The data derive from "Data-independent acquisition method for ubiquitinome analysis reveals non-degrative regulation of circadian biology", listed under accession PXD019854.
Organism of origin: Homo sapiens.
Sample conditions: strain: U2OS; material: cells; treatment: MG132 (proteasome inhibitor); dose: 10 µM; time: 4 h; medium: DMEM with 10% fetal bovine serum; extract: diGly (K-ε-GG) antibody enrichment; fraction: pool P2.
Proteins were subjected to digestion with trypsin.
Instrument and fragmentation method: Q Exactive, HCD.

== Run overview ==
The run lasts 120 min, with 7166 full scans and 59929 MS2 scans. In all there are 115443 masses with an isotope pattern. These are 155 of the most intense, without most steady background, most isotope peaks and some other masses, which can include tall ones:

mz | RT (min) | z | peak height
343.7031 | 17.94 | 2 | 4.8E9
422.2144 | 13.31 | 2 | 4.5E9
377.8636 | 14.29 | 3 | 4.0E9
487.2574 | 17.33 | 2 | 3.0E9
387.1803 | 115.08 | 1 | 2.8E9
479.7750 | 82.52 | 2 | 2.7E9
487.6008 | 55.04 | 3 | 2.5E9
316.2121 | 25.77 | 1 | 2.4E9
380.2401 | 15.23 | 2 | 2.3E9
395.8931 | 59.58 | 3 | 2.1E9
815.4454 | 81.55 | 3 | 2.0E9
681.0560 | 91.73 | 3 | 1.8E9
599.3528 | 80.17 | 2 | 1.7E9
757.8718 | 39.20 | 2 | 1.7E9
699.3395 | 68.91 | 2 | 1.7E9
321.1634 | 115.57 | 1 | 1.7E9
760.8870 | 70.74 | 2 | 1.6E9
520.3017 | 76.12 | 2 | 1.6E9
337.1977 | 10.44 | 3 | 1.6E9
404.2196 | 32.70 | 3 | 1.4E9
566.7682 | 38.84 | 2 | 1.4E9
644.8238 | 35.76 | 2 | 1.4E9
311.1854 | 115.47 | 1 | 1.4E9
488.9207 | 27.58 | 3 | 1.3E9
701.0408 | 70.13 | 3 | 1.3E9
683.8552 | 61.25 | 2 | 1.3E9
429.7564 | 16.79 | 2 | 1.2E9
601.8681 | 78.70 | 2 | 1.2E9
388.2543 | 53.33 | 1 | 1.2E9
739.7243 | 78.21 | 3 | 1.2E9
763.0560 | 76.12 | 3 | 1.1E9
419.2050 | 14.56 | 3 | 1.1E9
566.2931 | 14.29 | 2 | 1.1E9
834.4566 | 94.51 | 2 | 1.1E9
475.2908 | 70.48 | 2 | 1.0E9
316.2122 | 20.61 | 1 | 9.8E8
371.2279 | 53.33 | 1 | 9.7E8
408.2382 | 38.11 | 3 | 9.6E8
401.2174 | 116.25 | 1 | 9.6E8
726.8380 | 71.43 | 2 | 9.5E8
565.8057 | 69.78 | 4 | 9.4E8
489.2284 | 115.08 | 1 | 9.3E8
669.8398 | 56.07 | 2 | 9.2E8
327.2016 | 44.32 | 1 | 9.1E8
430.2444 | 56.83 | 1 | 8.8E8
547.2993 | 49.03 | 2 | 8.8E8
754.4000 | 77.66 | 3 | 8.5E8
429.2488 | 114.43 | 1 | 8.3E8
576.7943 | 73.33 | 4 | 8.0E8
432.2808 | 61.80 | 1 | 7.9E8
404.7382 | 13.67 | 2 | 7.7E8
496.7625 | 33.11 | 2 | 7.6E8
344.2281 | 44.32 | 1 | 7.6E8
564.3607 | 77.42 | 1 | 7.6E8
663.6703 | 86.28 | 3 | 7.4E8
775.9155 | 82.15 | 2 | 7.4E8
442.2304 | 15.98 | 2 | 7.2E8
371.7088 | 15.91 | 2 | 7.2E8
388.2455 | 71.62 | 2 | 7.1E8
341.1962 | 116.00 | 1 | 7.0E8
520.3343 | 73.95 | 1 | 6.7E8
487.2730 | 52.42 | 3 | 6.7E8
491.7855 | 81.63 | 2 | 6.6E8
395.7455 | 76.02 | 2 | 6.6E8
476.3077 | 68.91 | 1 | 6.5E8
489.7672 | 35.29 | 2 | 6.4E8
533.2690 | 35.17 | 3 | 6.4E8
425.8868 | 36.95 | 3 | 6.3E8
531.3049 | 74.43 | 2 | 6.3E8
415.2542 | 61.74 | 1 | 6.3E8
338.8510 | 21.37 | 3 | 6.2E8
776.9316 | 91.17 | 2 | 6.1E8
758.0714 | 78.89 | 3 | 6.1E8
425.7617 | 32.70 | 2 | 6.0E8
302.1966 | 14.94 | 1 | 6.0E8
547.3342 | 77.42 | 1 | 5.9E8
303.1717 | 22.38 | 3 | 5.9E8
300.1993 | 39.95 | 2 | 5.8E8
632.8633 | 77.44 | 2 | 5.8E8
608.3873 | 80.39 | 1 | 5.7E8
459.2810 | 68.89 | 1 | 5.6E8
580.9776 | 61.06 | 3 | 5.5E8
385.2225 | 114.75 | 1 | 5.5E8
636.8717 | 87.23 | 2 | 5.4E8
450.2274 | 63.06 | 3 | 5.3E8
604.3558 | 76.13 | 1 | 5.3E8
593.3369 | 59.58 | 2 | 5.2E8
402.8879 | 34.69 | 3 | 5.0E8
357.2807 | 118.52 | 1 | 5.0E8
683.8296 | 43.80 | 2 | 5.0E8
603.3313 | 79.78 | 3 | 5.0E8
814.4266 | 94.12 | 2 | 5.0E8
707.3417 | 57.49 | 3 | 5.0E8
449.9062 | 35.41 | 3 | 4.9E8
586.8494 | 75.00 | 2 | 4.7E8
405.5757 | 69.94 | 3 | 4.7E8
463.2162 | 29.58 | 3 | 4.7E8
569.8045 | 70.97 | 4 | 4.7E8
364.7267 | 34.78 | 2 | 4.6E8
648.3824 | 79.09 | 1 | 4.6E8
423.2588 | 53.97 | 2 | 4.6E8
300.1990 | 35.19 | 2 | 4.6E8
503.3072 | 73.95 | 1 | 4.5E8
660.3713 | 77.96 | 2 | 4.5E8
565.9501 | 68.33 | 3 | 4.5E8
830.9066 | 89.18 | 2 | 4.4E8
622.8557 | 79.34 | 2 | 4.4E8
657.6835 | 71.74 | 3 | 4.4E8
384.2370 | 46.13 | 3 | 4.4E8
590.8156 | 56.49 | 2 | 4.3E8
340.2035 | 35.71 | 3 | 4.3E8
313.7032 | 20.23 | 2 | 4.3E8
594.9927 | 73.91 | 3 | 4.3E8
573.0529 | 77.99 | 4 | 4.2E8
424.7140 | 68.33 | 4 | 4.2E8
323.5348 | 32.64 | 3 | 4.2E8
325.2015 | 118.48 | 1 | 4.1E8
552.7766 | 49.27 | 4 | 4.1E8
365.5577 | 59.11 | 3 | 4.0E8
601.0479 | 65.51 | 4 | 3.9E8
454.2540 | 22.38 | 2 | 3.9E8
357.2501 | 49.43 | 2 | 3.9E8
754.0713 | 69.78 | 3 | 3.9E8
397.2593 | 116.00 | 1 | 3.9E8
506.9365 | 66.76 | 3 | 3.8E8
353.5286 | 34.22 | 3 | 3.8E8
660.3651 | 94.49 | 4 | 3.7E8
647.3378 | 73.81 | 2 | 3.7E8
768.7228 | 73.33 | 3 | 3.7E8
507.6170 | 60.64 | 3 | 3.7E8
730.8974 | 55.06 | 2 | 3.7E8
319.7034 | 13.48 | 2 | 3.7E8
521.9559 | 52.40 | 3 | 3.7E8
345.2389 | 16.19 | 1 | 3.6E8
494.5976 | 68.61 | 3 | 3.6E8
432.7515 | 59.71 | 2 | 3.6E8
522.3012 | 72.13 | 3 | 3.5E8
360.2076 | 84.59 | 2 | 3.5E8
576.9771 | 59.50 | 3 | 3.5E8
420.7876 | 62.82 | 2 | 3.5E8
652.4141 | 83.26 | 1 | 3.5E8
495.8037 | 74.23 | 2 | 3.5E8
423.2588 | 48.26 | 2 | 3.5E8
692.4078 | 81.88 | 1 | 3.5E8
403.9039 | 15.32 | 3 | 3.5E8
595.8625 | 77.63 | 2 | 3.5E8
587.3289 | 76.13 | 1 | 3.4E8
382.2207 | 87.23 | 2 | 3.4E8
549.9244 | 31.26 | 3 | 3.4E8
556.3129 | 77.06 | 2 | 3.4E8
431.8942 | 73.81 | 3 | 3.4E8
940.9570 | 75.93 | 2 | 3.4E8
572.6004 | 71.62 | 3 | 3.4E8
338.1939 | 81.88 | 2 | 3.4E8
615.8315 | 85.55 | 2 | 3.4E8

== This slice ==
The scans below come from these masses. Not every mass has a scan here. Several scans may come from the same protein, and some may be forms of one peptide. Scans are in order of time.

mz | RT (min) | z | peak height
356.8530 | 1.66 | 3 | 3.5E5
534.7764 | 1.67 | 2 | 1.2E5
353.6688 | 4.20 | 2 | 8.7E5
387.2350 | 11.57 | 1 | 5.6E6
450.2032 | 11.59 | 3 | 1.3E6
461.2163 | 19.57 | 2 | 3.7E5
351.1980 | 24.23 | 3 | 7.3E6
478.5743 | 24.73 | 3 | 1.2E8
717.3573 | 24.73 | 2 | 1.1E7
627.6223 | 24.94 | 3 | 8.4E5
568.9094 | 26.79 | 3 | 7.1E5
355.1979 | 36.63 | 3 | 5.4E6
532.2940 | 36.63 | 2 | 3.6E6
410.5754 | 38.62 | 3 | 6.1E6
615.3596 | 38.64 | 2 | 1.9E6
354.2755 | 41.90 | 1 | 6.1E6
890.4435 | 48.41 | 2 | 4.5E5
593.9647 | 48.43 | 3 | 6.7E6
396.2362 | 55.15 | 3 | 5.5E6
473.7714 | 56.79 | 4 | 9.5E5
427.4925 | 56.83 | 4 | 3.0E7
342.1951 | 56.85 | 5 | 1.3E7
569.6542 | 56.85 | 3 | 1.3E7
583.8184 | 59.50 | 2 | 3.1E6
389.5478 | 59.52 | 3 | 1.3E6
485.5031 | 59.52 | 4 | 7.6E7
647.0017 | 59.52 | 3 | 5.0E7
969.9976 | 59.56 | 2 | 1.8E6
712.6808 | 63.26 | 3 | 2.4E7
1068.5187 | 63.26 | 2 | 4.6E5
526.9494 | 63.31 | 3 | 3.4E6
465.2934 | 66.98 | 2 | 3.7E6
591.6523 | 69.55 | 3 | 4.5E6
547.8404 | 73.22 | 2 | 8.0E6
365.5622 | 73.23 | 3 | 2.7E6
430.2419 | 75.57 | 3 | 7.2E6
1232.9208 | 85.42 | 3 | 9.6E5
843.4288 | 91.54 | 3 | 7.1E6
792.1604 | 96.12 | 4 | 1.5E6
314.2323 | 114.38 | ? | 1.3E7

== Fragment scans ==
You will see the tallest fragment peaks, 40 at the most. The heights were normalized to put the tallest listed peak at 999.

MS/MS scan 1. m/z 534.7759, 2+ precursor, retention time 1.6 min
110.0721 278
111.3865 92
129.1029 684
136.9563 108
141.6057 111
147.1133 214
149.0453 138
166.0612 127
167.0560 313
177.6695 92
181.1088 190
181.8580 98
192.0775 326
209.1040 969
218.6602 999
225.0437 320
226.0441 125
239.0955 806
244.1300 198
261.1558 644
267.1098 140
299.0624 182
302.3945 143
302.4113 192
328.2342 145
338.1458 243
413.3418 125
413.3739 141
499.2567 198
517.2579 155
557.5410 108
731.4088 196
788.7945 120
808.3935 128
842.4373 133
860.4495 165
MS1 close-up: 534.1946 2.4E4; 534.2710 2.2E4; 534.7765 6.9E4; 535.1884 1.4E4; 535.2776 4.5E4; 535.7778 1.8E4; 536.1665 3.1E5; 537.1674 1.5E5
Possible identities:
- AHEK[GG]LDNK 0.90
Source protein: Mitochondrial import receptor subunit TOM70 (TOMM70, O94826)
Ions assigned:
110.0721	imm. H
129.1029	y1-H2O
147.1133	y1
181.1088	a2
209.1040	b2
244.1300	y2-NH3
261.1558	y2
338.1458	b3
499.2567	y7++
731.4088	y5
808.3935	b6
842.4373	y6-H2O
860.4495	y6

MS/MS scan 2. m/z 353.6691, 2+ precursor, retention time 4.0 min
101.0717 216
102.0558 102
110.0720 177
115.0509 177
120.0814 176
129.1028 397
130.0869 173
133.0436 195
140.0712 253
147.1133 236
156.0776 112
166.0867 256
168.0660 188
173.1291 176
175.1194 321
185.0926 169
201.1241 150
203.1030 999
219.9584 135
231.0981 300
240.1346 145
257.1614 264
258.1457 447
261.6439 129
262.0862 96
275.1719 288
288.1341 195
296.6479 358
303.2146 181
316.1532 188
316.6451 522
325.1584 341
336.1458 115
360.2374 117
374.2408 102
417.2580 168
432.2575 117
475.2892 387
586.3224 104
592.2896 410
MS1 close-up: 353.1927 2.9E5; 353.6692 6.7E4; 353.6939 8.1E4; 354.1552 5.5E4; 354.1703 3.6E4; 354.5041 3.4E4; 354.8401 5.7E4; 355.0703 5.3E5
Possible identities: not identified

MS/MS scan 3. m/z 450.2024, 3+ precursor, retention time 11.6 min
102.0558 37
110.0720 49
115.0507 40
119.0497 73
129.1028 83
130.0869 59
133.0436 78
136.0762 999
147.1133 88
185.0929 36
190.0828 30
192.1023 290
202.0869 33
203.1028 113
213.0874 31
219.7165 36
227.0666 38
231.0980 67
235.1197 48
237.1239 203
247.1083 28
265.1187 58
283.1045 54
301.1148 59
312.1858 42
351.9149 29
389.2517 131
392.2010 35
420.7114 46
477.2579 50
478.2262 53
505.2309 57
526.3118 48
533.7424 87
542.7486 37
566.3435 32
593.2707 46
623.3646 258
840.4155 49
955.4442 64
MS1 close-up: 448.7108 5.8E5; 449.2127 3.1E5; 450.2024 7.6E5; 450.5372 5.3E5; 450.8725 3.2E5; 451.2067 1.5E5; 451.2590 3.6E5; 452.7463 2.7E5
Possible identities:
- YTEDGC[Carbamidomethyl]PHK[GG]K 0.99
Source protein: DDB1- and CUL4-associated factor 10 (DCAF10, Q5QP82)
Ions assigned:
102.0558	imm. E
110.0720	imm. H
129.1028	y1-H2O
130.0869	y1-NH3
133.0436	imm. C(cam)
136.0762	imm. Y
147.1133	y1
203.1028	internal TE-CO
213.0874	internal TE-H2O
231.0980	internal TE
235.1197	internal PH
237.1239	a2
247.1083	b2-H2O
265.1187	b2
312.1858	y4++
389.2517	y2
392.2010	y5++
420.7114	y6++
477.2579	internal PHK[GG]
478.2262	y7++
526.3118	y3
533.7424	y8-H2O++
542.7486	y8++
593.2707	y9++
623.3646	y4
840.4155	y6
955.4442	y7

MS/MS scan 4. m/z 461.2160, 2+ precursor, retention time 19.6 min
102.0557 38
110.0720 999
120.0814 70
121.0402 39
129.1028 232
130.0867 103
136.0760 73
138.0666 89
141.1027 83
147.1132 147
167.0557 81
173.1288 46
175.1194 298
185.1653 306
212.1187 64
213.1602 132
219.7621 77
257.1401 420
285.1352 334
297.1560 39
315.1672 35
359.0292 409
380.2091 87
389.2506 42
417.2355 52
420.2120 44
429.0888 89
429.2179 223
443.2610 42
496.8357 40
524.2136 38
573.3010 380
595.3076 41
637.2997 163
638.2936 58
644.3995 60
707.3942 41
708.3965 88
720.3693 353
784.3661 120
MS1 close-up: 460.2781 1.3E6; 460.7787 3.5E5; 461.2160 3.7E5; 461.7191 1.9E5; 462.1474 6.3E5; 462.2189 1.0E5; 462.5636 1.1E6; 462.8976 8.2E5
Possible identities:
- HFLM[Oxidation]SDR 0.99
Source protein: Beta-arrestin-2 (ARRB2, P32121)
Ions assigned:
110.0720	imm. H
120.0814	imm. F
175.1194	y1
257.1401	a2
285.1352	b2
380.2091	b3-H2O
429.2179	precursor-CH4SO++
524.2136	y4
573.3010	y5-CH4SO
637.2997	y5
720.3693	y6-CH4SO
784.3661	y6

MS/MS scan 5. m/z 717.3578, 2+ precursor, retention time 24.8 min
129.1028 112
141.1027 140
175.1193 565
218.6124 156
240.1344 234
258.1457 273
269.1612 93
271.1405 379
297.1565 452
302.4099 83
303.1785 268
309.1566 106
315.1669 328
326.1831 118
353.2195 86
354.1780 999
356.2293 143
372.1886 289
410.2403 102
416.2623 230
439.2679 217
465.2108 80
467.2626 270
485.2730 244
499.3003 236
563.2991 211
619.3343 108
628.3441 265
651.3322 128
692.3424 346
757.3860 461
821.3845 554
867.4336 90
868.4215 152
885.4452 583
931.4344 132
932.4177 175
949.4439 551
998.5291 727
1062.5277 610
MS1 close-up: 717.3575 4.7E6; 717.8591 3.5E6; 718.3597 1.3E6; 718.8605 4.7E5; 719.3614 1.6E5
Possible identities:
- EK[GG]LQEEM[Oxidation]LQR 0.99
Source protein: Vimentin (VIM, P08670)
Ions assigned:
175.1193	y1
303.1785	y2
354.1780	b2-H2O
356.2293	internal K[GG]L
372.1886	b2
416.2623	y3
467.2626	b3-H2O
485.2730	b3
499.3003	y4-CH4SO
563.2991	y4
628.3441	y5-CH4SO
692.3424	y5
757.3860	y6-CH4SO
821.3845	y6
885.4452	y7-CH4SO
931.4344	y7-H2O
932.4177	y7-NH3
949.4439	y7
998.5291	y8-CH4SO
1062.5277	y8

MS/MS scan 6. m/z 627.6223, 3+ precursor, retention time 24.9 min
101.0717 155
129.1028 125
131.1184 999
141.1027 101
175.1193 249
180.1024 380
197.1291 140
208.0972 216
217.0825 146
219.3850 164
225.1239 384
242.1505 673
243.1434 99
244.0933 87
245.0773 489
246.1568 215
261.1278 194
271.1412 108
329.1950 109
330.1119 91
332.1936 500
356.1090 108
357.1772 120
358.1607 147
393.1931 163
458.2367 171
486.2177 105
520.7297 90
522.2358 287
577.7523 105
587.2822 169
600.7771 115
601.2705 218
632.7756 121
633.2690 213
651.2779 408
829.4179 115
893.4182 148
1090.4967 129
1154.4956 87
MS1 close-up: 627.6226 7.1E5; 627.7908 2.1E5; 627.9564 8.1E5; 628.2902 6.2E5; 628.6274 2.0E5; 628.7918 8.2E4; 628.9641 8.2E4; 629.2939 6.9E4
Possible identities:
- LQDEIQNM[Oxidation]K[GG]EEM[Oxidation]AR 0.99
Source protein: Vimentin (VIM, P08670)
Ions assigned:
101.0717	imm. Q
175.1193	y1
225.1239	b2-NH3
242.1505	b2
246.1568	y2
329.1950	y3-CH4SO
357.1772	b3
358.1607	internal DEI
393.1931	y3
458.2367	y4-CH4SO
486.2177	b4
520.7297	y7++
522.2358	y4
577.7523	y8++
587.2822	y5-CH4SO
632.7756	y9-H2O++
633.2690	y5-H2O
651.2779	y5
829.4179	y6-CH4SO
893.4182	y6
1090.4967	y8-CH4SO
1154.4956	y8

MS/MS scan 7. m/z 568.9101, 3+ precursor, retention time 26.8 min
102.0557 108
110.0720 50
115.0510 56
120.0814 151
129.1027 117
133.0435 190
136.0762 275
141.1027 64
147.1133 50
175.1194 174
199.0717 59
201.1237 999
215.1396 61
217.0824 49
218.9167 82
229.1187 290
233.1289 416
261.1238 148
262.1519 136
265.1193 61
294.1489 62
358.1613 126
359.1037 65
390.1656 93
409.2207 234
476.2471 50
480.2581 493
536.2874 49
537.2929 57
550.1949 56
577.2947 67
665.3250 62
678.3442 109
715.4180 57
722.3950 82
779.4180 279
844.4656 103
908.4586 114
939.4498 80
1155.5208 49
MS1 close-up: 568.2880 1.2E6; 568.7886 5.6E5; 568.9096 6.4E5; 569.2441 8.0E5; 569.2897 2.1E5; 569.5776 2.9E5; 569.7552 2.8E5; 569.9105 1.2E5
Possible identities:
- PYEC[Carbamidomethyl]SEC[Carbamidomethyl]GK[GG]AFSR 0.99
Source protein: Zinc finger protein 7 (ZNF7, P17097) (or a close relative)
Ions assigned:
102.0557	imm. E
120.0814	imm. F
133.0435	imm. C(cam)
136.0762	imm. Y
175.1194	y1
199.0717	internal SE-H2O
217.0824	internal SE
233.1289	a2
261.1238	b2
262.1519	y2
390.1656	b3
409.2207	y3
480.2581	y4
550.1949	b4
722.3950	y5
779.4180	y6
939.4498	y7
1155.5208	y9

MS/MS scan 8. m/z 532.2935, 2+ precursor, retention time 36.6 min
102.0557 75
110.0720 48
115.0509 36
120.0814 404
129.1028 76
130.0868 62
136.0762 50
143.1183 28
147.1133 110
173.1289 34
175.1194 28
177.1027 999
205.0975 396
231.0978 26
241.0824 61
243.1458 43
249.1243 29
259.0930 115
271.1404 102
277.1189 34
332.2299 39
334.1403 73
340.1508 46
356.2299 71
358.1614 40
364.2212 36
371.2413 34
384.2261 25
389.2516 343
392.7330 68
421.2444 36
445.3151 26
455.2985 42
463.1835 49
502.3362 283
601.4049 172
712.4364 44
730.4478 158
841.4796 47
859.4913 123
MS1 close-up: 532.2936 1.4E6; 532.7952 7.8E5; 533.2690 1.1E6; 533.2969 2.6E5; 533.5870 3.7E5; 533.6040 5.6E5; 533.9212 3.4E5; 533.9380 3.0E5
Possible identities:
- GFEEVIK[GG]K 0.99
Source protein: Mitochondrial import receptor subunit TOM70 (TOMM70, O94826)
Ions assigned:
102.0557	imm. E
120.0814	imm. F
129.1028	y1-H2O
130.0868	y1-NH3
147.1133	y1
177.1027	a2
205.0975	b2
231.0978	internal EE-CO
241.0824	internal EE-H2O
249.1243	internal FE-CO
259.0930	internal EE
277.1189	internal FE
334.1403	b3
340.1508	internal EEV-H2O
356.2299	internal IK[GG]
358.1614	internal EEV
371.2413	y2-H2O
389.2516	y2
421.2444	y6-H2O++
455.2985	internal VIK[GG]
463.1835	b4
502.3362	y3
601.4049	y4
712.4364	y5-H2O
730.4478	y5
841.4796	y6-H2O
859.4913	y6

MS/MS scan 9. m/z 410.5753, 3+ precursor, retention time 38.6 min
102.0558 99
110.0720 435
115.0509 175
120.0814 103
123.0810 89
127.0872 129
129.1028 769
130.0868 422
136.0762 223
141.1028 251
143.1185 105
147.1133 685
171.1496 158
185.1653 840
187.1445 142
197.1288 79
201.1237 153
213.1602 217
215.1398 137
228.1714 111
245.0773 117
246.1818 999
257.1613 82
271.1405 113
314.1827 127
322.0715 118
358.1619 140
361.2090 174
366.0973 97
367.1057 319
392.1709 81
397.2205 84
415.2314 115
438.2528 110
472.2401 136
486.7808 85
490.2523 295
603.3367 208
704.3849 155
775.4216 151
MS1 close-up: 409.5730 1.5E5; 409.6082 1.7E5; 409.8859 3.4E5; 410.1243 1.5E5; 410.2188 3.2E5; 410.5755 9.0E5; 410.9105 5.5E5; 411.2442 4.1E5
Possible identities:
- LVK[GG]ATLEDVK 0.99
Source protein: Synaptonemal complex central element protein 1 (SYCE1, Q8N0S2)
Ions assigned:
102.0558	imm. E
129.1028	y1-H2O
130.0868	y1-NH3
147.1133	y1
185.1653	a2
187.1445	internal TL-CO
197.1288	internal TL-H2O
213.1602	b2
215.1398	internal TL
228.1714	y2-H2O
245.0773	internal ED
246.1818	y2
314.1827	internal K[GG]A
358.1619	internal LED
361.2090	y3
397.2205	internal K[GG]AT-H2O
415.2314	internal K[GG]AT
472.2401	y4-H2O
490.2523	y4
603.3367	y5
704.3849	y6
775.4216	y7

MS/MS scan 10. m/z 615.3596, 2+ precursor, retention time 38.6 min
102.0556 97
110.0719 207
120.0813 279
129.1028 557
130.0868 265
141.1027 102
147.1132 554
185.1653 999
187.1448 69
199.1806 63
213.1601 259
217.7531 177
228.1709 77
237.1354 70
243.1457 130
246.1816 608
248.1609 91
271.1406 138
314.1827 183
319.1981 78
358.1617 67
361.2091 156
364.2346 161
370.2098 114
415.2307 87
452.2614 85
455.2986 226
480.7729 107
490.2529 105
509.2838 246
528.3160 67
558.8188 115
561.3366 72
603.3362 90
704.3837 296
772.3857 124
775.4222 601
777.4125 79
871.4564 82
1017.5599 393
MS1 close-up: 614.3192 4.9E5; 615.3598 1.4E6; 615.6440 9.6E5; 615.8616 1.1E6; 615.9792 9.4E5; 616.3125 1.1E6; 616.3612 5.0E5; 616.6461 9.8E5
Same neutral mass as scan 9, in a different charge state and at about the same time. Shared peaks include that scan's b2, y1, y2, y3, y4, y5, y6 and y7.
Possible identities:
- LVK[GG]ATLEDVK 0.99
Source protein: Synaptonemal complex central element protein 1 (SYCE1, Q8N0S2)
Ions assigned:
102.0556	imm. E
129.1028	y1-H2O
130.0868	y1-NH3
147.1132	y1
185.1653	a2
213.1601	b2
228.1709	y2-H2O
246.1816	y2
314.1827	internal K[GG]A
358.1617	internal LED
361.2091	y3
415.2307	internal K[GG]AT
455.2986	b3
490.2529	y4
509.2838	y8++
528.3160	internal K[GG]ATL
558.8188	y9++
603.3362	y5
704.3837	y6
775.4222	y7
1017.5599	y8

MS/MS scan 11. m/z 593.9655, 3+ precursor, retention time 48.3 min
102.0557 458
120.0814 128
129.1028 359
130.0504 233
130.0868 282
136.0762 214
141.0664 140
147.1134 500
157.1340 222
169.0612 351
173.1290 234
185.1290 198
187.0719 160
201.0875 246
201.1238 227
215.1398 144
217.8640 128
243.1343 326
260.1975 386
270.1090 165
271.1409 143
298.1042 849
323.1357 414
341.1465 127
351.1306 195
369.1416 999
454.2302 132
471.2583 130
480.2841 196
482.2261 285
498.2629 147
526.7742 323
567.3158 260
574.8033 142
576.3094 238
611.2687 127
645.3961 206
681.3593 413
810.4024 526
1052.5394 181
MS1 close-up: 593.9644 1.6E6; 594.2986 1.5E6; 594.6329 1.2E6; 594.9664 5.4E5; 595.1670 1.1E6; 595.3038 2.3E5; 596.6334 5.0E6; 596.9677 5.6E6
Possible identities:
- EGEALEVK[GG]ENSGYLK 0.99
Source protein: Mitochondrial import receptor subunit TOM70 (TOMM70, O94826)
Ions assigned:
102.0557	a1
129.1028	y1-H2O
130.0868	y1-NH3
136.0762	imm. Y
147.1134	y1
157.1340	internal AL-CO
169.0612	b2-H2O
185.1290	internal AL
187.0719	b2
201.0875	internal EA
215.1398	internal LE-CO
243.1343	internal LE
260.1975	y2
298.1042	b3-H2O
369.1416	b4-H2O
471.2583	internal EVK[GG]
480.2841	y4
482.2261	b5-H2O
526.7742	y8++
567.3158	y5
576.3094	y9++
611.2687	b6-H2O
681.3593	y6
810.4024	y7
1052.5394	y8

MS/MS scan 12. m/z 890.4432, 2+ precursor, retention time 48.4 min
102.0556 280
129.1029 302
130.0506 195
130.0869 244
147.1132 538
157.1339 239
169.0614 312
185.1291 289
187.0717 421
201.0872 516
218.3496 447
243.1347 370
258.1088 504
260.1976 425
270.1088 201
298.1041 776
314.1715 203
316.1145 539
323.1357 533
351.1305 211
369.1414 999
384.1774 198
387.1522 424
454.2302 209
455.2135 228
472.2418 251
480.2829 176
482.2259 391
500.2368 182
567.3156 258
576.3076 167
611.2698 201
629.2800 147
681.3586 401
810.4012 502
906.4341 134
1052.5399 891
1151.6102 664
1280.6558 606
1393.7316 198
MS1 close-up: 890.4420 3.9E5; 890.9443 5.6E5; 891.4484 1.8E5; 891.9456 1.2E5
Same neutral mass as scan 11, at another charge and at about the same time. The peaks in common include that scan's y1, y2, y4, y5, y6, y7, y8 and y9++.
Possible identities:
- EGEALEVK[GG]ENSGYLK 0.99
Source protein: Mitochondrial import receptor subunit TOM70 (TOMM70, O94826)
Ions assigned:
102.0556	a1
129.1029	y1-H2O
130.0869	y1-NH3
147.1132	y1
157.1339	internal AL-CO
169.0614	b2-H2O
185.1291	internal AL
187.0717	b2
201.0872	internal EA
243.1347	internal LE
258.1088	internal GEA
260.1976	y2
298.1041	b3-H2O
314.1715	internal EAL
316.1145	b3
369.1414	b4-H2O
387.1522	b4
472.2418	a5
480.2829	y4
482.2259	b5-H2O
500.2368	b5
567.3156	y5
576.3076	y9++
611.2698	b6-H2O
629.2800	b6
681.3586	y6
810.4012	y7
1052.5399	y8
1151.6102	y9
1280.6558	y10
1393.7316	y11

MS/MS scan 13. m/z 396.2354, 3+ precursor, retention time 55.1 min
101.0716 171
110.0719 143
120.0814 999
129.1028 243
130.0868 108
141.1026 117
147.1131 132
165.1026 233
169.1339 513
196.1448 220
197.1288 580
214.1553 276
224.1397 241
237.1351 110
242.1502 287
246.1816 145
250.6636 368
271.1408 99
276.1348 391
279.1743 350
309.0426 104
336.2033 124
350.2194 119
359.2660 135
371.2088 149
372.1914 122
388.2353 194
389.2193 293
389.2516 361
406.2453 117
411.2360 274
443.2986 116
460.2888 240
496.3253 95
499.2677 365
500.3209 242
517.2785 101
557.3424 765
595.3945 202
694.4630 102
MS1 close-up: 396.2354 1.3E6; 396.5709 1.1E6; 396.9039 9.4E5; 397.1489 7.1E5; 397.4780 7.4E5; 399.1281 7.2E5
Possible identities:
- QLFQLPAK[GG]K 0.99
Source protein: Mortality factor 4-like protein 2 (MORF4L2, Q15014)
Ions assigned:
101.0716	a1
120.0814	imm. F
129.1028	y1-H2O
130.0868	y1-NH3
147.1131	y1
214.1553	a2
224.1397	b2-H2O
242.1502	b2
276.1348	internal FQ
279.1743	y4++
371.2088	b3-H2O
372.1914	b3-NH3
389.2193	b3
389.2516	y2
411.2360	internal PAK[GG]
460.2888	y3
499.2677	b4-H2O
517.2785	b4
557.3424	y4

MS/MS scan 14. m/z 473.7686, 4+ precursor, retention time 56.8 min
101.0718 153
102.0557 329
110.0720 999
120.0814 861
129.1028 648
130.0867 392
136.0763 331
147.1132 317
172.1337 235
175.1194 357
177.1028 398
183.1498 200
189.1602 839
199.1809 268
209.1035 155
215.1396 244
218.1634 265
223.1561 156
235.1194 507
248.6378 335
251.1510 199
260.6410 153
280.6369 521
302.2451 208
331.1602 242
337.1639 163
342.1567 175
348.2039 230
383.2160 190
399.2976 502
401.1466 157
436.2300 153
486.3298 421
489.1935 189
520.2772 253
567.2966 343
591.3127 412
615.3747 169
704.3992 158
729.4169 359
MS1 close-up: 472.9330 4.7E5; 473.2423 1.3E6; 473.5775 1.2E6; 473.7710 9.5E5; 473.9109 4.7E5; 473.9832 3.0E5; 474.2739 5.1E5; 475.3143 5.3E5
Possible identities:
- GKLPHIIGGSDLIAHHAR 0.90
Source protein: Nibrin (NBN, O60934)
Ions assigned:
110.0720	imm. H
175.1194	y1
260.6410	y4++
348.2039	internal LPH
383.2160	y3
520.2772	y4
567.2966	y11++
591.3127	y5
704.3992	y6

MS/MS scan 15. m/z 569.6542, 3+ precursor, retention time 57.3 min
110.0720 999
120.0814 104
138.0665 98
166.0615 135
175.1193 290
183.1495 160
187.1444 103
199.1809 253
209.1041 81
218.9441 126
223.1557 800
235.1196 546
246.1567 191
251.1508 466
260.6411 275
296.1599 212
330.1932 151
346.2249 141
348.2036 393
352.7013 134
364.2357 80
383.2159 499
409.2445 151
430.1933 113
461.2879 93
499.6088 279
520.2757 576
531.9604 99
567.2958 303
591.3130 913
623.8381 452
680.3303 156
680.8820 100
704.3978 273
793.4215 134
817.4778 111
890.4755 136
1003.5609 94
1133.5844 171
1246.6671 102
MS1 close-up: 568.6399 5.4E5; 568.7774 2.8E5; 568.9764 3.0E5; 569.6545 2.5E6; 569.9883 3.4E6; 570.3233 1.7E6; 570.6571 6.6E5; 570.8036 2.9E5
Compared with scan 14, the neutral mass is about 185.10 Da lighter. Recurring here: scan 14's y1, y3, y4, y4++, y5, y6 and y11++.
Possible identities:
- LPHIIGGSDLIAHHAR 0.99
Source protein: Nibrin (NBN, O60934)
Ions assigned:
110.0720	imm. H
175.1193	y1
183.1495	a2
209.1041	internal AH
223.1557	internal HI-CO
235.1196	internal PH
246.1567	y2
251.1508	internal HI
260.6411	y4++
296.1599	y5++
330.1932	b3-H2O
348.2036	b3
352.7013	y6++
364.2357	internal HII
383.2159	y3
409.2445	y7++
461.2879	b4
499.6088	y14+++
520.2757	y4
531.9604	y15+++
567.2958	y11++
591.3130	y5
623.8381	y12++
704.3978	y6
817.4778	y7
890.4755	b9
1003.5609	b10
1133.5844	y11
1246.6671	y12

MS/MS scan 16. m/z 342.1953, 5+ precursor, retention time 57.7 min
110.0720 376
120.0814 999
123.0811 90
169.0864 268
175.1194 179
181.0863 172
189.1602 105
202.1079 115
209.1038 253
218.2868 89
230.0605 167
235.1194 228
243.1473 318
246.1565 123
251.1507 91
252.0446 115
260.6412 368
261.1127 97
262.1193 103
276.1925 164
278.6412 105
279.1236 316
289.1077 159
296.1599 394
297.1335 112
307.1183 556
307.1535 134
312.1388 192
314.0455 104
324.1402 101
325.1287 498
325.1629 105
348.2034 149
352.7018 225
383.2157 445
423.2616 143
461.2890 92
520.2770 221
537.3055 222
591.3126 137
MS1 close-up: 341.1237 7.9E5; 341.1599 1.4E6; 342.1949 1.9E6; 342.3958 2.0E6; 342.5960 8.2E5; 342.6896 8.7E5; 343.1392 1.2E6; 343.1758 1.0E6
Same neutral mass as scan 15, at another charge and at about the same time. Recurring here: scan 15's y1, y2, y3, y4, y4++, y5, y5++ and y6++.
Possible identities:
- LPHIIGGSDLIAHHAR 0.99
Source protein: Nibrin (NBN, O60934)
Ions assigned:
110.0720	imm. H
175.1194	y1
246.1565	y2
260.6412	y4++
296.1599	y5++
348.2034	b3
352.7018	y6++
383.2157	y3
461.2890	b4
520.2770	y4
591.3126	y5

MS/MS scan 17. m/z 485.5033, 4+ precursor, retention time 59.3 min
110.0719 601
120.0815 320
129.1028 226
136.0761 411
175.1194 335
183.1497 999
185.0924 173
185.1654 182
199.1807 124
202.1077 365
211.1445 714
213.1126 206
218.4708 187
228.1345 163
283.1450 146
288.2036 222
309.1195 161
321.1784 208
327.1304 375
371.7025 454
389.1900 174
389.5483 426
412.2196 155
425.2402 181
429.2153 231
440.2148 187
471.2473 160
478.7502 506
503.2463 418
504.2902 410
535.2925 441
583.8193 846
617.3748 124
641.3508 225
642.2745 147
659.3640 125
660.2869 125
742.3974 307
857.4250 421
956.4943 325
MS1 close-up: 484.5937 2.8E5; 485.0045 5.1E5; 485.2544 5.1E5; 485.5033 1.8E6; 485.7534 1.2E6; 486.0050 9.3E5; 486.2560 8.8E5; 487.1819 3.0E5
Possible identities:
- ETNLDSLPLVDTHSK[GG]R 0.99
Source protein: Vimentin (VIM, P08670)
Ions assigned:
110.0719	imm. H
175.1194	y1
183.1497	internal LP-CO
211.1445	internal LP
228.1345	internal NL
321.1784	y4++
327.1304	b3-H2O
371.7025	y5++
389.5483	y9+++
425.2402	internal PLVD
429.2153	y6++
440.2148	b4-H2O
478.7502	y7++
504.2902	y3
535.2925	y8++
583.8193	y9++
641.3508	y4
642.2745	b6-H2O
660.2869	b6
742.3974	y5
857.4250	y6
956.4943	y7

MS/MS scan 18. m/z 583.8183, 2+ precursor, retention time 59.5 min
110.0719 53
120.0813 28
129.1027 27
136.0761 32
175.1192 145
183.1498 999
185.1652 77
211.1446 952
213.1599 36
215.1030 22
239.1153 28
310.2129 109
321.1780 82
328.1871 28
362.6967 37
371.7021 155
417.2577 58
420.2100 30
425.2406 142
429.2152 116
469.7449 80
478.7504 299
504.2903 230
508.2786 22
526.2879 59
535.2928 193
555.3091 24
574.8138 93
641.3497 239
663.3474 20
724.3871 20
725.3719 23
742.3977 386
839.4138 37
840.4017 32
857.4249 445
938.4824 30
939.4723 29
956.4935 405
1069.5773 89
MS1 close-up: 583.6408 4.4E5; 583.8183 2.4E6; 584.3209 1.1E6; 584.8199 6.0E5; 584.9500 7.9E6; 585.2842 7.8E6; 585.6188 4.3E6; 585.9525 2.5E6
Relative to scan 17, this peptide measures about 772.36 Da lighter. The two peak together, so the shorter may have broken off the longer in the ion source. The peaks in common include scan 17's y4++, y5, y5++, y6, y6++, y7, y7++ and y8++.
Possible identities:
- PLVDTHSK[GG]R 0.99
Source protein: Vimentin (VIM, P08670)
Ions assigned:
110.0719	imm. H
175.1192	y1
183.1498	a2
185.1652	internal LV-CO
211.1446	b2
213.1599	internal LV
215.1030	internal VD
239.1153	internal TH
310.2129	b3
321.1780	y4++
328.1871	internal LVD
362.6967	y5-H2O++
371.7021	y5++
417.2577	y2
420.2100	y6-H2O++
425.2406	b4
429.2152	y6++
469.7449	y7-H2O++
478.7504	y7++
504.2903	y3
508.2786	b5-H2O
526.2879	b5
535.2928	y8++
574.8138	precursor-H2O++
641.3497	y4
663.3474	b6
724.3871	y5-H2O
725.3719	y5-NH3
742.3977	y5
839.4138	y6-H2O
840.4017	y6-NH3
857.4249	y6
938.4824	y7-H2O
939.4723	y7-NH3
956.4935	y7
1069.5773	y8

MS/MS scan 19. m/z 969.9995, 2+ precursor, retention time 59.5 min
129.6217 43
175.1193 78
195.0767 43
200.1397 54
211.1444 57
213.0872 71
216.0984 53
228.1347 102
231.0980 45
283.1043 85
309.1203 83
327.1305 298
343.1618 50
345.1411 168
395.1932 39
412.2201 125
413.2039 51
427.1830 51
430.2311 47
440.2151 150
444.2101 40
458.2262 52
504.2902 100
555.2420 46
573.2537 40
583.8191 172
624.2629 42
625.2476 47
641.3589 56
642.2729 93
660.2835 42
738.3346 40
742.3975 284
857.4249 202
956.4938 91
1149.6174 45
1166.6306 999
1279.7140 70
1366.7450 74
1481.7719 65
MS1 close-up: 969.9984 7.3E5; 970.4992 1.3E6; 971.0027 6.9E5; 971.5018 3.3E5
The same neutral mass as scan 17, at another charge and at about the same time. Shared peaks include that scan's b6, y1, y3, y5, y6, y7 and y9++.
Possible identities:
- ETNLDSLPLVDTHSK[GG]R 0.99
Source protein: Vimentin (VIM, P08670)
Ions assigned:
175.1193	y1
200.1397	internal NL-CO
211.1444	internal LP
213.0872	b2-H2O
216.0984	internal TN
228.1347	internal NL
231.0980	b2
327.1305	b3-H2O
343.1618	internal NLD
345.1411	b3
413.2039	internal DSLP
430.2311	a4
440.2151	b4-H2O
444.2101	internal TNLD
458.2262	b4
504.2902	y3
555.2420	b5-H2O
573.2537	b5
583.8191	y9++
642.2729	b6-H2O
660.2835	b6
742.3975	y5
857.4249	y6
956.4938	y7
1166.6306	y9
1279.7140	y10
1366.7450	y11
1481.7719	y12

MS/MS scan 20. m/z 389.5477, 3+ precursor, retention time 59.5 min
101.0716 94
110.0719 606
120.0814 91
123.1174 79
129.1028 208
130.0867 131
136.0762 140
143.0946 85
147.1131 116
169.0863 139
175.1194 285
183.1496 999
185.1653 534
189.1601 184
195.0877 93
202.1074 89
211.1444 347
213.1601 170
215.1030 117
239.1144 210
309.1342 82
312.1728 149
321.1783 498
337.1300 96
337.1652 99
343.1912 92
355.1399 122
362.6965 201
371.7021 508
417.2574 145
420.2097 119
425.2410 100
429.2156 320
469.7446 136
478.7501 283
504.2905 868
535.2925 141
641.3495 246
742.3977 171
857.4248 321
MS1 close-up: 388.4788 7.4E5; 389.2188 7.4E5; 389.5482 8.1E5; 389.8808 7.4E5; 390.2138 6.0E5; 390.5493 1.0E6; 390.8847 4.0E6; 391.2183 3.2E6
The same neutral mass as scan 18, in a different charge state and at about the same time. Shared peaks include scan 18's y4, y4++, y5, y5++, y6, y6++, y7++ and y8++.
Possible identities:
- PLVDTHSK[GG]R 0.99
Source protein: Vimentin (VIM, P08670)
Ions assigned:
110.0719	imm. H
175.1194	y1
183.1496	a2
185.1653	internal LV-CO
211.1444	b2
213.1601	internal LV
215.1030	internal VD
239.1144	internal TH
312.1728	y4-H2O++
321.1783	y4++
362.6965	y5-H2O++
371.7021	y5++
417.2574	y2
420.2097	y6-H2O++
425.2410	b4
429.2156	y6++
469.7446	y7-H2O++
478.7501	y7++
504.2905	y3
535.2925	y8++
641.3495	y4
742.3977	y5
857.4248	y6

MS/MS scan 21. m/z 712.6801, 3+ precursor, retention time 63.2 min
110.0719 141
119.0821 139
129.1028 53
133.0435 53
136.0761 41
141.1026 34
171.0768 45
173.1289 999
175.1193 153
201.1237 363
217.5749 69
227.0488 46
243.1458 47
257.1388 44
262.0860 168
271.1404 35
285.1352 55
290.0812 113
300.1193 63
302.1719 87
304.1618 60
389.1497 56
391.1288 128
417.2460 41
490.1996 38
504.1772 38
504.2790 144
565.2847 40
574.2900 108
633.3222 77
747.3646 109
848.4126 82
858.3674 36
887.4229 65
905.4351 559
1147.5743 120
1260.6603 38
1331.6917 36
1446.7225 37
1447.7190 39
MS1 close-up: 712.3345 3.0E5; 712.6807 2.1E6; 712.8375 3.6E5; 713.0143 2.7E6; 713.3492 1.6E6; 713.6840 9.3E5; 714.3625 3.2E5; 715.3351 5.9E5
Possible identities:
- SLTC[Carbamidomethyl]EVDALK[GG]GTNESLER 0.99
Source protein: Vimentin (VIM, P08670)
Ions assigned:
133.0435	imm. C(cam)
173.1289	a2
175.1193	y1
201.1237	b2
262.0860	internal TC[Carbamidomethyl]
290.0812	internal C[Carbamidomethyl]E
302.1719	b3
304.1618	y2
389.1497	internal C[Carbamidomethyl]EV
391.1288	internal TC[Carbamidomethyl]E
417.2460	y3
490.1996	internal TC[Carbamidomethyl]EV
504.1772	internal C[Carbamidomethyl]EVD
504.2790	y4
565.2847	y9-H2O++
574.2900	y9++
633.3222	y5
747.3646	y6
848.4126	y7
858.3674	b8-H2O
887.4229	y8-H2O
905.4351	y8
1147.5743	y9
1260.6603	y10
1331.6917	y11
1446.7225	y12
1447.7190	y12 M+1

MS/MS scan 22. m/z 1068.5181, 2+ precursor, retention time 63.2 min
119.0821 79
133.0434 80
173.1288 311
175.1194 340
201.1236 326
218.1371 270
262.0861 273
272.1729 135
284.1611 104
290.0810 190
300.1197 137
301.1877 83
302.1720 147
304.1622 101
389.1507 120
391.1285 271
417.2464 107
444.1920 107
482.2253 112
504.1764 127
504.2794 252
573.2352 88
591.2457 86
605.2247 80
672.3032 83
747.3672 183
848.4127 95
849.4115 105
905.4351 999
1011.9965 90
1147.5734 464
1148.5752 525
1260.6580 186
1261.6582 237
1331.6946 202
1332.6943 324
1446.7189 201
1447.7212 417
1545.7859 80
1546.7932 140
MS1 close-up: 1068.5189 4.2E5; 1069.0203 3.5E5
Same neutral mass as scan 21, at another charge and at about the same time. The peaks in common include that scan's y4, y6, y7, y8, y9, y10, y11 and y12.
Possible identities:
- SLTC[Carbamidomethyl]EVDALK[GG]GTNESLER 0.99
Source protein: Vimentin (VIM, P08670)
Ions assigned:
133.0434	imm. C(cam)
173.1288	a2
175.1194	y1
201.1236	b2
262.0861	internal TC[Carbamidomethyl]
284.1611	b3-H2O
290.0810	internal C[Carbamidomethyl]E
302.1720	b3
304.1622	y2
389.1507	internal C[Carbamidomethyl]EV
391.1285	internal TC[Carbamidomethyl]E
417.2464	y3
444.1920	b4-H2O
504.1764	internal C[Carbamidomethyl]EVD
504.2794	y4
573.2352	b5-H2O
591.2457	b5
672.3032	b6-H2O
747.3672	y6
848.4127	y7
905.4351	y8
1147.5734	y9
1148.5752	y9 M+1
1260.6580	y10
1261.6582	y10 M+1
1331.6946	y11
1332.6943	y11 M+1
1446.7189	y12
1545.7859	y13
1546.7932	y13 M+1

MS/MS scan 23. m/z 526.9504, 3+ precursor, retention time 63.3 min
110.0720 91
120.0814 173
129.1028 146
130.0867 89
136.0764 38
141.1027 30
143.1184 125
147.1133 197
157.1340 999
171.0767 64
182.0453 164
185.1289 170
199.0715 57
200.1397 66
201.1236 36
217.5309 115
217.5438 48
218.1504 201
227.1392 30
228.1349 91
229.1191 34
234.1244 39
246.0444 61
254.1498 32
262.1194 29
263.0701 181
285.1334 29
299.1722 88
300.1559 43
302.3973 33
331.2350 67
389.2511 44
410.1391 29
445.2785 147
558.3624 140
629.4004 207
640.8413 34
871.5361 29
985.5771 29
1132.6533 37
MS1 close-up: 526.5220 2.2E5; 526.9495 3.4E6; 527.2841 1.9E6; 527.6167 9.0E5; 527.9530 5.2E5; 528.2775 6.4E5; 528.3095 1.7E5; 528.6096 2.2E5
Possible identities:
- AIDM[Oxidation]FNK[GG]AINLAK 0.99
Source protein: Mitochondrial import receptor subunit TOM70 (TOMM70, O94826)
Ions assigned:
120.0814	imm. F
129.1028	y1-H2O
130.0867	y1-NH3
147.1133	y1
157.1340	a2
185.1289	b2
200.1397	y2-H2O
201.1236	y2-NH3
218.1504	y2
228.1349	internal IN
229.1191	internal ID
234.1244	internal FN-CO
262.1194	internal FN
263.0701	internal DM[Oxidation]
299.1722	internal AIN
300.1559	b3
331.2350	y3
410.1391	internal DM[Oxidation]F
445.2785	y4
558.3624	y5
629.4004	y6
871.5361	y7
985.5771	y8
1132.6533	y9

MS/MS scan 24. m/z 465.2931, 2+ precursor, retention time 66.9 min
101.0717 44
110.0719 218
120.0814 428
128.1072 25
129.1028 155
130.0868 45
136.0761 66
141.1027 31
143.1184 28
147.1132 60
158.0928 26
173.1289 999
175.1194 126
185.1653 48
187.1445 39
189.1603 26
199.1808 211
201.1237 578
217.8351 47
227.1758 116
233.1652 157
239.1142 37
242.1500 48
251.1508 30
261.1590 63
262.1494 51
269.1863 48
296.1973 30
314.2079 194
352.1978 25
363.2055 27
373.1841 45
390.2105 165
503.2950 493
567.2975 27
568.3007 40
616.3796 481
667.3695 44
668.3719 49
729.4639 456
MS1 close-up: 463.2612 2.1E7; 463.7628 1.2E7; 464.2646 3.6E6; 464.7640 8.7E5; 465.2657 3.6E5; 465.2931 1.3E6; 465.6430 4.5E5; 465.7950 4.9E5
Possible identities:
- SLLLIQSR 0.95
Source protein: Protein phosphatase EYA3 (EYA3, Q99504)
Ions assigned:
101.0717	imm. Q
158.0928	y1-NH3
173.1289	a2
175.1194	y1
199.1808	internal LL-CO
201.1237	b2
227.1758	internal LL
242.1500	internal IQ
262.1494	y2
296.1973	b3-H2O
314.2079	b3
373.1841	y3-NH3
390.2105	y3
503.2950	y4
616.3796	y5
729.4639	y6

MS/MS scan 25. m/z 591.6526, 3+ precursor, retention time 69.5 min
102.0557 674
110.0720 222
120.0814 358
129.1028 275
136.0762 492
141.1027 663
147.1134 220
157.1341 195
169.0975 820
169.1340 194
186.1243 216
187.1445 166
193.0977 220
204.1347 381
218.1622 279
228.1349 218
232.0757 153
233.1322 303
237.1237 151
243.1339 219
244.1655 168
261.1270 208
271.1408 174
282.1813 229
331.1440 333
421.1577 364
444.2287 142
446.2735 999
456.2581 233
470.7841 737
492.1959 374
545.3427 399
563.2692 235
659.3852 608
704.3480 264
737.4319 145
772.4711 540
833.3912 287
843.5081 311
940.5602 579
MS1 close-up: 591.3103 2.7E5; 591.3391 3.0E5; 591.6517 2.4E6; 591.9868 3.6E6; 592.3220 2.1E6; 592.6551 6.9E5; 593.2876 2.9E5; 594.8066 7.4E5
Possible identities:
- M[Oxidation]LC[Carbamidomethyl]AVLEPALNVK[GG]GK 0.99
Source protein: Ras/Rap GTPase-activating protein SynGAP (SYNGAP1, Q96PV0)
Ions assigned:
102.0557	imm. E
129.1028	y1-H2O
141.1027	internal PA-CO
147.1134	y1
169.0975	internal PA
186.1243	y2-H2O
204.1347	y2
228.1349	internal LN
232.0757	internal C[Carbamidomethyl]A
233.1322	a2
243.1339	internal LE
261.1270	b2
282.1813	internal PAL
331.1440	internal C[Carbamidomethyl]AV
421.1577	b3
444.2287	internal LC[Carbamidomethyl]AV
446.2735	y3
456.2581	internal NVK[GG]
470.7841	y8++
492.1959	b4
545.3427	y4
659.3852	y5
704.3480	b6
737.4319	internal PALNVK[GG]
772.4711	y6
833.3912	b7
843.5081	y7
940.5602	y8

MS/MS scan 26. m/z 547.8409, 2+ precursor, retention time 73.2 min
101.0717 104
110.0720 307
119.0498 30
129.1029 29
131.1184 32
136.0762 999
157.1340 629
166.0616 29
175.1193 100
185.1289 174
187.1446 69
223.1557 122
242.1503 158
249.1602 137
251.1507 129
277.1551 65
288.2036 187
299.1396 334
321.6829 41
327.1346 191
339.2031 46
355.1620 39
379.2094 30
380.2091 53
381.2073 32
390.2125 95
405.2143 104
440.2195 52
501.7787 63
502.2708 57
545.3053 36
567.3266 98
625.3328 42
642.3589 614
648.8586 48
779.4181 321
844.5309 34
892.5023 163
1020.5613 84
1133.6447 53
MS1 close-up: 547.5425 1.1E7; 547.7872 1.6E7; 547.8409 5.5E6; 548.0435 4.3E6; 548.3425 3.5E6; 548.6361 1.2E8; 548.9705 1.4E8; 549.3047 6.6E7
Possible identities:
- HLFPIQVIK 0.60
Source protein: WD repeat-containing protein 7 (WDR7, Q9Y4E6), if the peptide is right
Ions assigned:
101.0717	imm. Q
110.0720	imm. H
129.1029	y1-H2O
223.1557	a2
251.1507	b2
380.2091	b3-H2O
844.5309	y7
Apparently also in the isolation window: ALYYLQIHPQELR [z=3] - y1 175.1193, b2 185.1289, y2 288.2036, y4 545.3053, y5 642.3589, y6 779.4181, y7 892.5023, y8 1020.5613, y9 1133.6447

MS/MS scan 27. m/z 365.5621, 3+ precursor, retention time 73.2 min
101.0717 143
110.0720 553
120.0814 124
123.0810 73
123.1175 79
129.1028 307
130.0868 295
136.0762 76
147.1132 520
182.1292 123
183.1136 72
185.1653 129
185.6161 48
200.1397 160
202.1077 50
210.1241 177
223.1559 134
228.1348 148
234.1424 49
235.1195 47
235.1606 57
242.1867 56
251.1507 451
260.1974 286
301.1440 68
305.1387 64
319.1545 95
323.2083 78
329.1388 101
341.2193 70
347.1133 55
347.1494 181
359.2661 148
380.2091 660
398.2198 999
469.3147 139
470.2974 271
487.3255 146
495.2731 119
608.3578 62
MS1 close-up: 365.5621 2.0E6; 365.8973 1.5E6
Possible identities:
- HLFPIQVIK 0.99
Source protein: WD repeat-containing protein 7 (WDR7, Q9Y4E6)
Ions assigned:
101.0717	imm. Q
110.0720	imm. H
120.0814	imm. F
129.1028	y1-H2O
130.0868	y1-NH3
147.1132	y1
200.1397	internal QV-CO
223.1559	a2
228.1348	internal QV
242.1867	y2-H2O
251.1507	b2
260.1974	y2
341.2193	internal IQV
359.2661	y3
380.2091	b3-H2O
398.2198	b3
469.3147	y4-H2O
470.2974	y4-NH3
487.3255	y4
495.2731	b4
608.3578	b5

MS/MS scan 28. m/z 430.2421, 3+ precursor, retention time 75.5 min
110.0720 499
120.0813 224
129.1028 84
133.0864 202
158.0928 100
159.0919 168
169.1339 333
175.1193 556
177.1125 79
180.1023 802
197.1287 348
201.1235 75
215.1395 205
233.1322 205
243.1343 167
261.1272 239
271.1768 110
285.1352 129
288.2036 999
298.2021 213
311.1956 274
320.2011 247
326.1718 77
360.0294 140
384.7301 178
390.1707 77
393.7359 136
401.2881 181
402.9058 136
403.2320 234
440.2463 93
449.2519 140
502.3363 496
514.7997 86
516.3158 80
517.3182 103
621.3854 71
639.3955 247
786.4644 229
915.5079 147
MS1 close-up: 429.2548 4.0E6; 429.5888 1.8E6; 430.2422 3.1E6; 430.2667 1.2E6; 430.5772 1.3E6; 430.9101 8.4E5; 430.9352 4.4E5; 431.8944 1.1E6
Possible identities:
- LM[Oxidation]LEFHTLLR 0.99
Source protein: TATA box-binding protein-associated factor RNA polymerase I subunit A (TAF1A, Q15573)
Ions assigned:
110.0720	imm. H
120.0813	imm. F
158.0928	y1-NH3
175.1193	y1
197.1287	b2-CH4SO
215.1395	internal TL
233.1322	a2
243.1343	internal LE
261.1272	b2
271.1768	y2-NH3
285.1352	internal FH
288.2036	y2
311.1956	y5-H2O++
320.2011	y5++
384.7301	y6-H2O++
390.1707	internal M[Oxidation]LE
393.7359	y6++
401.2881	y3
449.2519	y7-H2O++
502.3363	y4
514.7997	y8++
621.3854	y5-H2O
639.3955	y5
786.4644	y6
915.5079	y7

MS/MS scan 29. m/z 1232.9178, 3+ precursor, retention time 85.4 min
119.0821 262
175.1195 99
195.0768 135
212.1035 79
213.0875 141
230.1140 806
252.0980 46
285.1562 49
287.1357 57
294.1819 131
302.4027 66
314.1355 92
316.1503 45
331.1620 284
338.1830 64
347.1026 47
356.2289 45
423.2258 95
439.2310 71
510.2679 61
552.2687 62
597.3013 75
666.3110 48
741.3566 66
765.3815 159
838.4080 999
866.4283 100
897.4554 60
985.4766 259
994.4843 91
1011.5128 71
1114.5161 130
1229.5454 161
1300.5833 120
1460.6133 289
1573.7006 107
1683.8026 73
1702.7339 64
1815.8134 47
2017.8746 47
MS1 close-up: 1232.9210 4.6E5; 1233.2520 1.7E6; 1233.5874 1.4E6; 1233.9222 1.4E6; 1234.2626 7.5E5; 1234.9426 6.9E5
Possible identities:
- TQTPPVEENVTQK[GG]ISDLEIC[Carbamidomethyl]ADEFPGSSATYR 0.99
Source protein: tRNA N(3)-cytidine methyltransferase METTL2B (METTL2B, Q6P1Q9)
Ions assigned:
175.1195	y1
212.1035	b2-H2O
213.0875	b2-NH3
230.1140	b2
294.1819	internal PPV
314.1355	b3-NH3
316.1503	internal ISD
331.1620	b3
338.1830	y2
347.1026	internal C[Carbamidomethyl]AD
356.2289	internal K[GG]I
423.2258	internal PPVE
439.2310	y3
510.2679	y4
552.2687	internal PPVEE
597.3013	y5
666.3110	internal PPVEEN
741.3566	y7
838.4080	y8
985.4766	y9
1114.5161	y10
1229.5454	y11
1300.5833	y12
1460.6133	y13
1573.7006	y14
1683.8026	y29++
1702.7339	y15
1815.8134	y16
2017.8746	y18

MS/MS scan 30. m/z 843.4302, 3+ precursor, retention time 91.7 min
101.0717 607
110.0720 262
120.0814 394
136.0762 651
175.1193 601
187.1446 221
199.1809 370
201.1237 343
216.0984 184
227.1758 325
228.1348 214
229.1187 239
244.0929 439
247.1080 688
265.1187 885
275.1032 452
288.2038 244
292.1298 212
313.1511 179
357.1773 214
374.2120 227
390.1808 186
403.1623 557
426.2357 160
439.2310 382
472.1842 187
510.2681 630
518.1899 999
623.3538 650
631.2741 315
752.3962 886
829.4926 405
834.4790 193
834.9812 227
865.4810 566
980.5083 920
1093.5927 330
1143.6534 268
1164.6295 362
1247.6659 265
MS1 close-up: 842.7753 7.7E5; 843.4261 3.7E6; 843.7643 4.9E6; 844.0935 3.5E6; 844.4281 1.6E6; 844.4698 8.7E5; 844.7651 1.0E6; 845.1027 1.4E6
Possible identities:
- EYQDLLNVK[GG]M[Oxidation]ALDIEIATYR 0.90
Source protein: Vimentin (VIM, P08670)
Ions assigned:
101.0717	imm. Q
136.0762	imm. Y
175.1193	y1
199.1809	internal LL-CO
201.1237	internal DL-CO
216.0984	internal QD-CO
227.1758	internal LL
228.1348	internal LN
229.1187	internal DL
244.0929	internal QD
265.1187	a2
275.1032	b2-H2O
292.1298	internal YQ
357.1773	internal QDL
390.1808	internal K[GG]M[Oxidation]
403.1623	b3-H2O
439.2310	y3
510.2681	y4
518.1899	b4-H2O
623.3538	y5
631.2741	b5-H2O
752.3962	y6
865.4810	y7
980.5083	y8
1093.5927	y9
1164.6295	y10
1247.6659	y11-CH4SO

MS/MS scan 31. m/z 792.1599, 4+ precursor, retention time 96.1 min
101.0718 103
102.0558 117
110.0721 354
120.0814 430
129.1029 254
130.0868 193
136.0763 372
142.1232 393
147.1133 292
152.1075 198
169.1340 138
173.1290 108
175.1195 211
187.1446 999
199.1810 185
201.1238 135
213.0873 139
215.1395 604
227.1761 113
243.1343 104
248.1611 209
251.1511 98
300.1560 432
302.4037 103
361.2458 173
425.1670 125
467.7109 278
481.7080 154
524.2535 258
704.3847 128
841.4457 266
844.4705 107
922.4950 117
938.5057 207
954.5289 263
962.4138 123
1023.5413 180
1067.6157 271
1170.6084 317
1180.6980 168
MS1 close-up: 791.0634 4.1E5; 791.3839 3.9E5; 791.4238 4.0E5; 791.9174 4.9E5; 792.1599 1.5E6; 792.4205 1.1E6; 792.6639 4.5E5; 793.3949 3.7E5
Possible identities:
- LTPDC[Carbamidomethyl]SK[GG]M[Oxidation]LISTSSGYLLILHDLDLTK isolated at M+1 0.90
Source protein: DDB1- and CUL4-associated factor 10 (DCAF10, Q5QP82)
Ions assigned:
110.0721	imm. H
129.1029	y1-H2O
130.0868	y1-NH3
136.0763	imm. Y
147.1133	y1
173.1290	internal IS-CO
187.1446	a2
199.1810	internal LI-CO
201.1238	internal IS
213.0873	internal PD
215.1395	b2
227.1761	internal LI
248.1611	y2
251.1511	internal LH
361.2458	y3
704.3847	y6
841.4457	y7
844.4705	y15++
938.5057	y17++
954.5289	y8
1067.6157	y9
1180.6980	y10

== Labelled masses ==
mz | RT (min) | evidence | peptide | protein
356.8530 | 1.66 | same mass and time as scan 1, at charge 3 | AHEK[GG]LDNK | TOMM70
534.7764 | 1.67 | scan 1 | AHEK[GG]LDNK | TOMM70
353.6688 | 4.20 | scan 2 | not assigned | -
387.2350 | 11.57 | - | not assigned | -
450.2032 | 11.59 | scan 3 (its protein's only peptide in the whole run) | YTEDGC[Carbamidomethyl]PHK[GG]K | DCAF10 (rests on one peptide)
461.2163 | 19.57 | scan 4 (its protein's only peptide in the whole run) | HFLM[Oxidation]SDR | ARRB2 (rests on one peptide)
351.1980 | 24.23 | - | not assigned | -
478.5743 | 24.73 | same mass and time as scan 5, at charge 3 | EK[GG]LQEEM[Oxidation]LQR | VIM
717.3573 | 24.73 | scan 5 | EK[GG]LQEEM[Oxidation]LQR | VIM
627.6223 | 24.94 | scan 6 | LQDEIQNM[Oxidation]K[GG]EEM[Oxidation]AR | VIM
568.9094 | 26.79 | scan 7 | PYEC[Carbamidomethyl]SEC[Carbamidomethyl]GK[GG]AFSR | ZNF7 (or a close relative)
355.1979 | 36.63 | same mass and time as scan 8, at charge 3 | GFEEVIK[GG]K | TOMM70
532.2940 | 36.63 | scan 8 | GFEEVIK[GG]K | TOMM70
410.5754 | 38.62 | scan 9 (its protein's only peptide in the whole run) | LVK[GG]ATLEDVK | SYCE1 (rests on one peptide)
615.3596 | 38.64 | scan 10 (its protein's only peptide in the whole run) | LVK[GG]ATLEDVK | SYCE1 (rests on one peptide)
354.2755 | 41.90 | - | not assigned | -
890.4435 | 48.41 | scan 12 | EGEALEVK[GG]ENSGYLK | TOMM70
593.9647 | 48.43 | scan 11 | EGEALEVK[GG]ENSGYLK | TOMM70
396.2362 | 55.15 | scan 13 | QLFQLPAK[GG]K | MORF4L2
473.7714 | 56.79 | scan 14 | GKLPHIIGGSDLIAHHAR | NBN
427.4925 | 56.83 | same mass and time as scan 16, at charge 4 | LPHIIGGSDLIAHHAR | NBN
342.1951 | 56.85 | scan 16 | LPHIIGGSDLIAHHAR | NBN
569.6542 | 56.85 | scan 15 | LPHIIGGSDLIAHHAR | NBN
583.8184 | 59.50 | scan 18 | PLVDTHSK[GG]R | VIM
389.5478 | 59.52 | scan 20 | PLVDTHSK[GG]R | VIM
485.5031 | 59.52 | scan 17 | ETNLDSLPLVDTHSK[GG]R | VIM
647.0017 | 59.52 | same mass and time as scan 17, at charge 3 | ETNLDSLPLVDTHSK[GG]R | VIM
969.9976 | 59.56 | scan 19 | ETNLDSLPLVDTHSK[GG]R | VIM
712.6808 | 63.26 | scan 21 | SLTC[Carbamidomethyl]EVDALK[GG]GTNESLER | VIM
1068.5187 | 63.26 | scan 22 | SLTC[Carbamidomethyl]EVDALK[GG]GTNESLER | VIM
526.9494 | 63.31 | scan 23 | AIDM[Oxidation]FNK[GG]AINLAK | TOMM70
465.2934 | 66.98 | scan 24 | SLLLIQSR | EYA3
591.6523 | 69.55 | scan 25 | M[Oxidation]LC[Carbamidomethyl]AVLEPALNVK[GG]GK | SYNGAP1
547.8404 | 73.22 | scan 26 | HLFPIQVIK (uncertain) | WDR7, if the peptide is right
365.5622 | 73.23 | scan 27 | HLFPIQVIK | WDR7
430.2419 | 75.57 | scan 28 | LM[Oxidation]LEFHTLLR | TAF1A
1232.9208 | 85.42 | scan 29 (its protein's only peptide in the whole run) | TQTPPVEENVTQK[GG]ISDLEIC[Carbamidomethyl]ADEFPGSSATYR | METTL2B (rests on one peptide)
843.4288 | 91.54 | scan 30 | EYQDLLNVK[GG]M[Oxidation]ALDIEIATYR | VIM
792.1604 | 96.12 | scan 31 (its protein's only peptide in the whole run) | LTPDC[Carbamidomethyl]SK[GG]M[Oxidation]LISTSSGYLLILHDLDLTK isolated at M+1 | DCAF10 (rests on one peptide)
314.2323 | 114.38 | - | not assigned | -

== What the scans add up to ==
- Scans 1, 8, 11, 12 and 23: 4 peptides of Mitochondrial import receptor subunit TOM70 (TOMM70, O94826). These scans cover residues 196-203, 286-300, 464-471 and 564-576 of its 608 residues.
- Scans 3 and 31: 2 peptides of DDB1- and CUL4-associated factor 10 (DCAF10, Q5QP82). These scans cover residues 285-294 and 306-332 of its 559 residues.
- Scans 5, 6, 17, 18, 19, 20, 21, 22 and 30: 6 peptides of Vimentin (VIM, P08670). These scans cover residues 187-196, 325-342, 365-378, 382-401 and 425-440 of its 466 residues.
- Scans 14, 15 and 16: 2 peptides of Nibrin (NBN, O60934). These scans cover residues 697-714 of its 754 residues.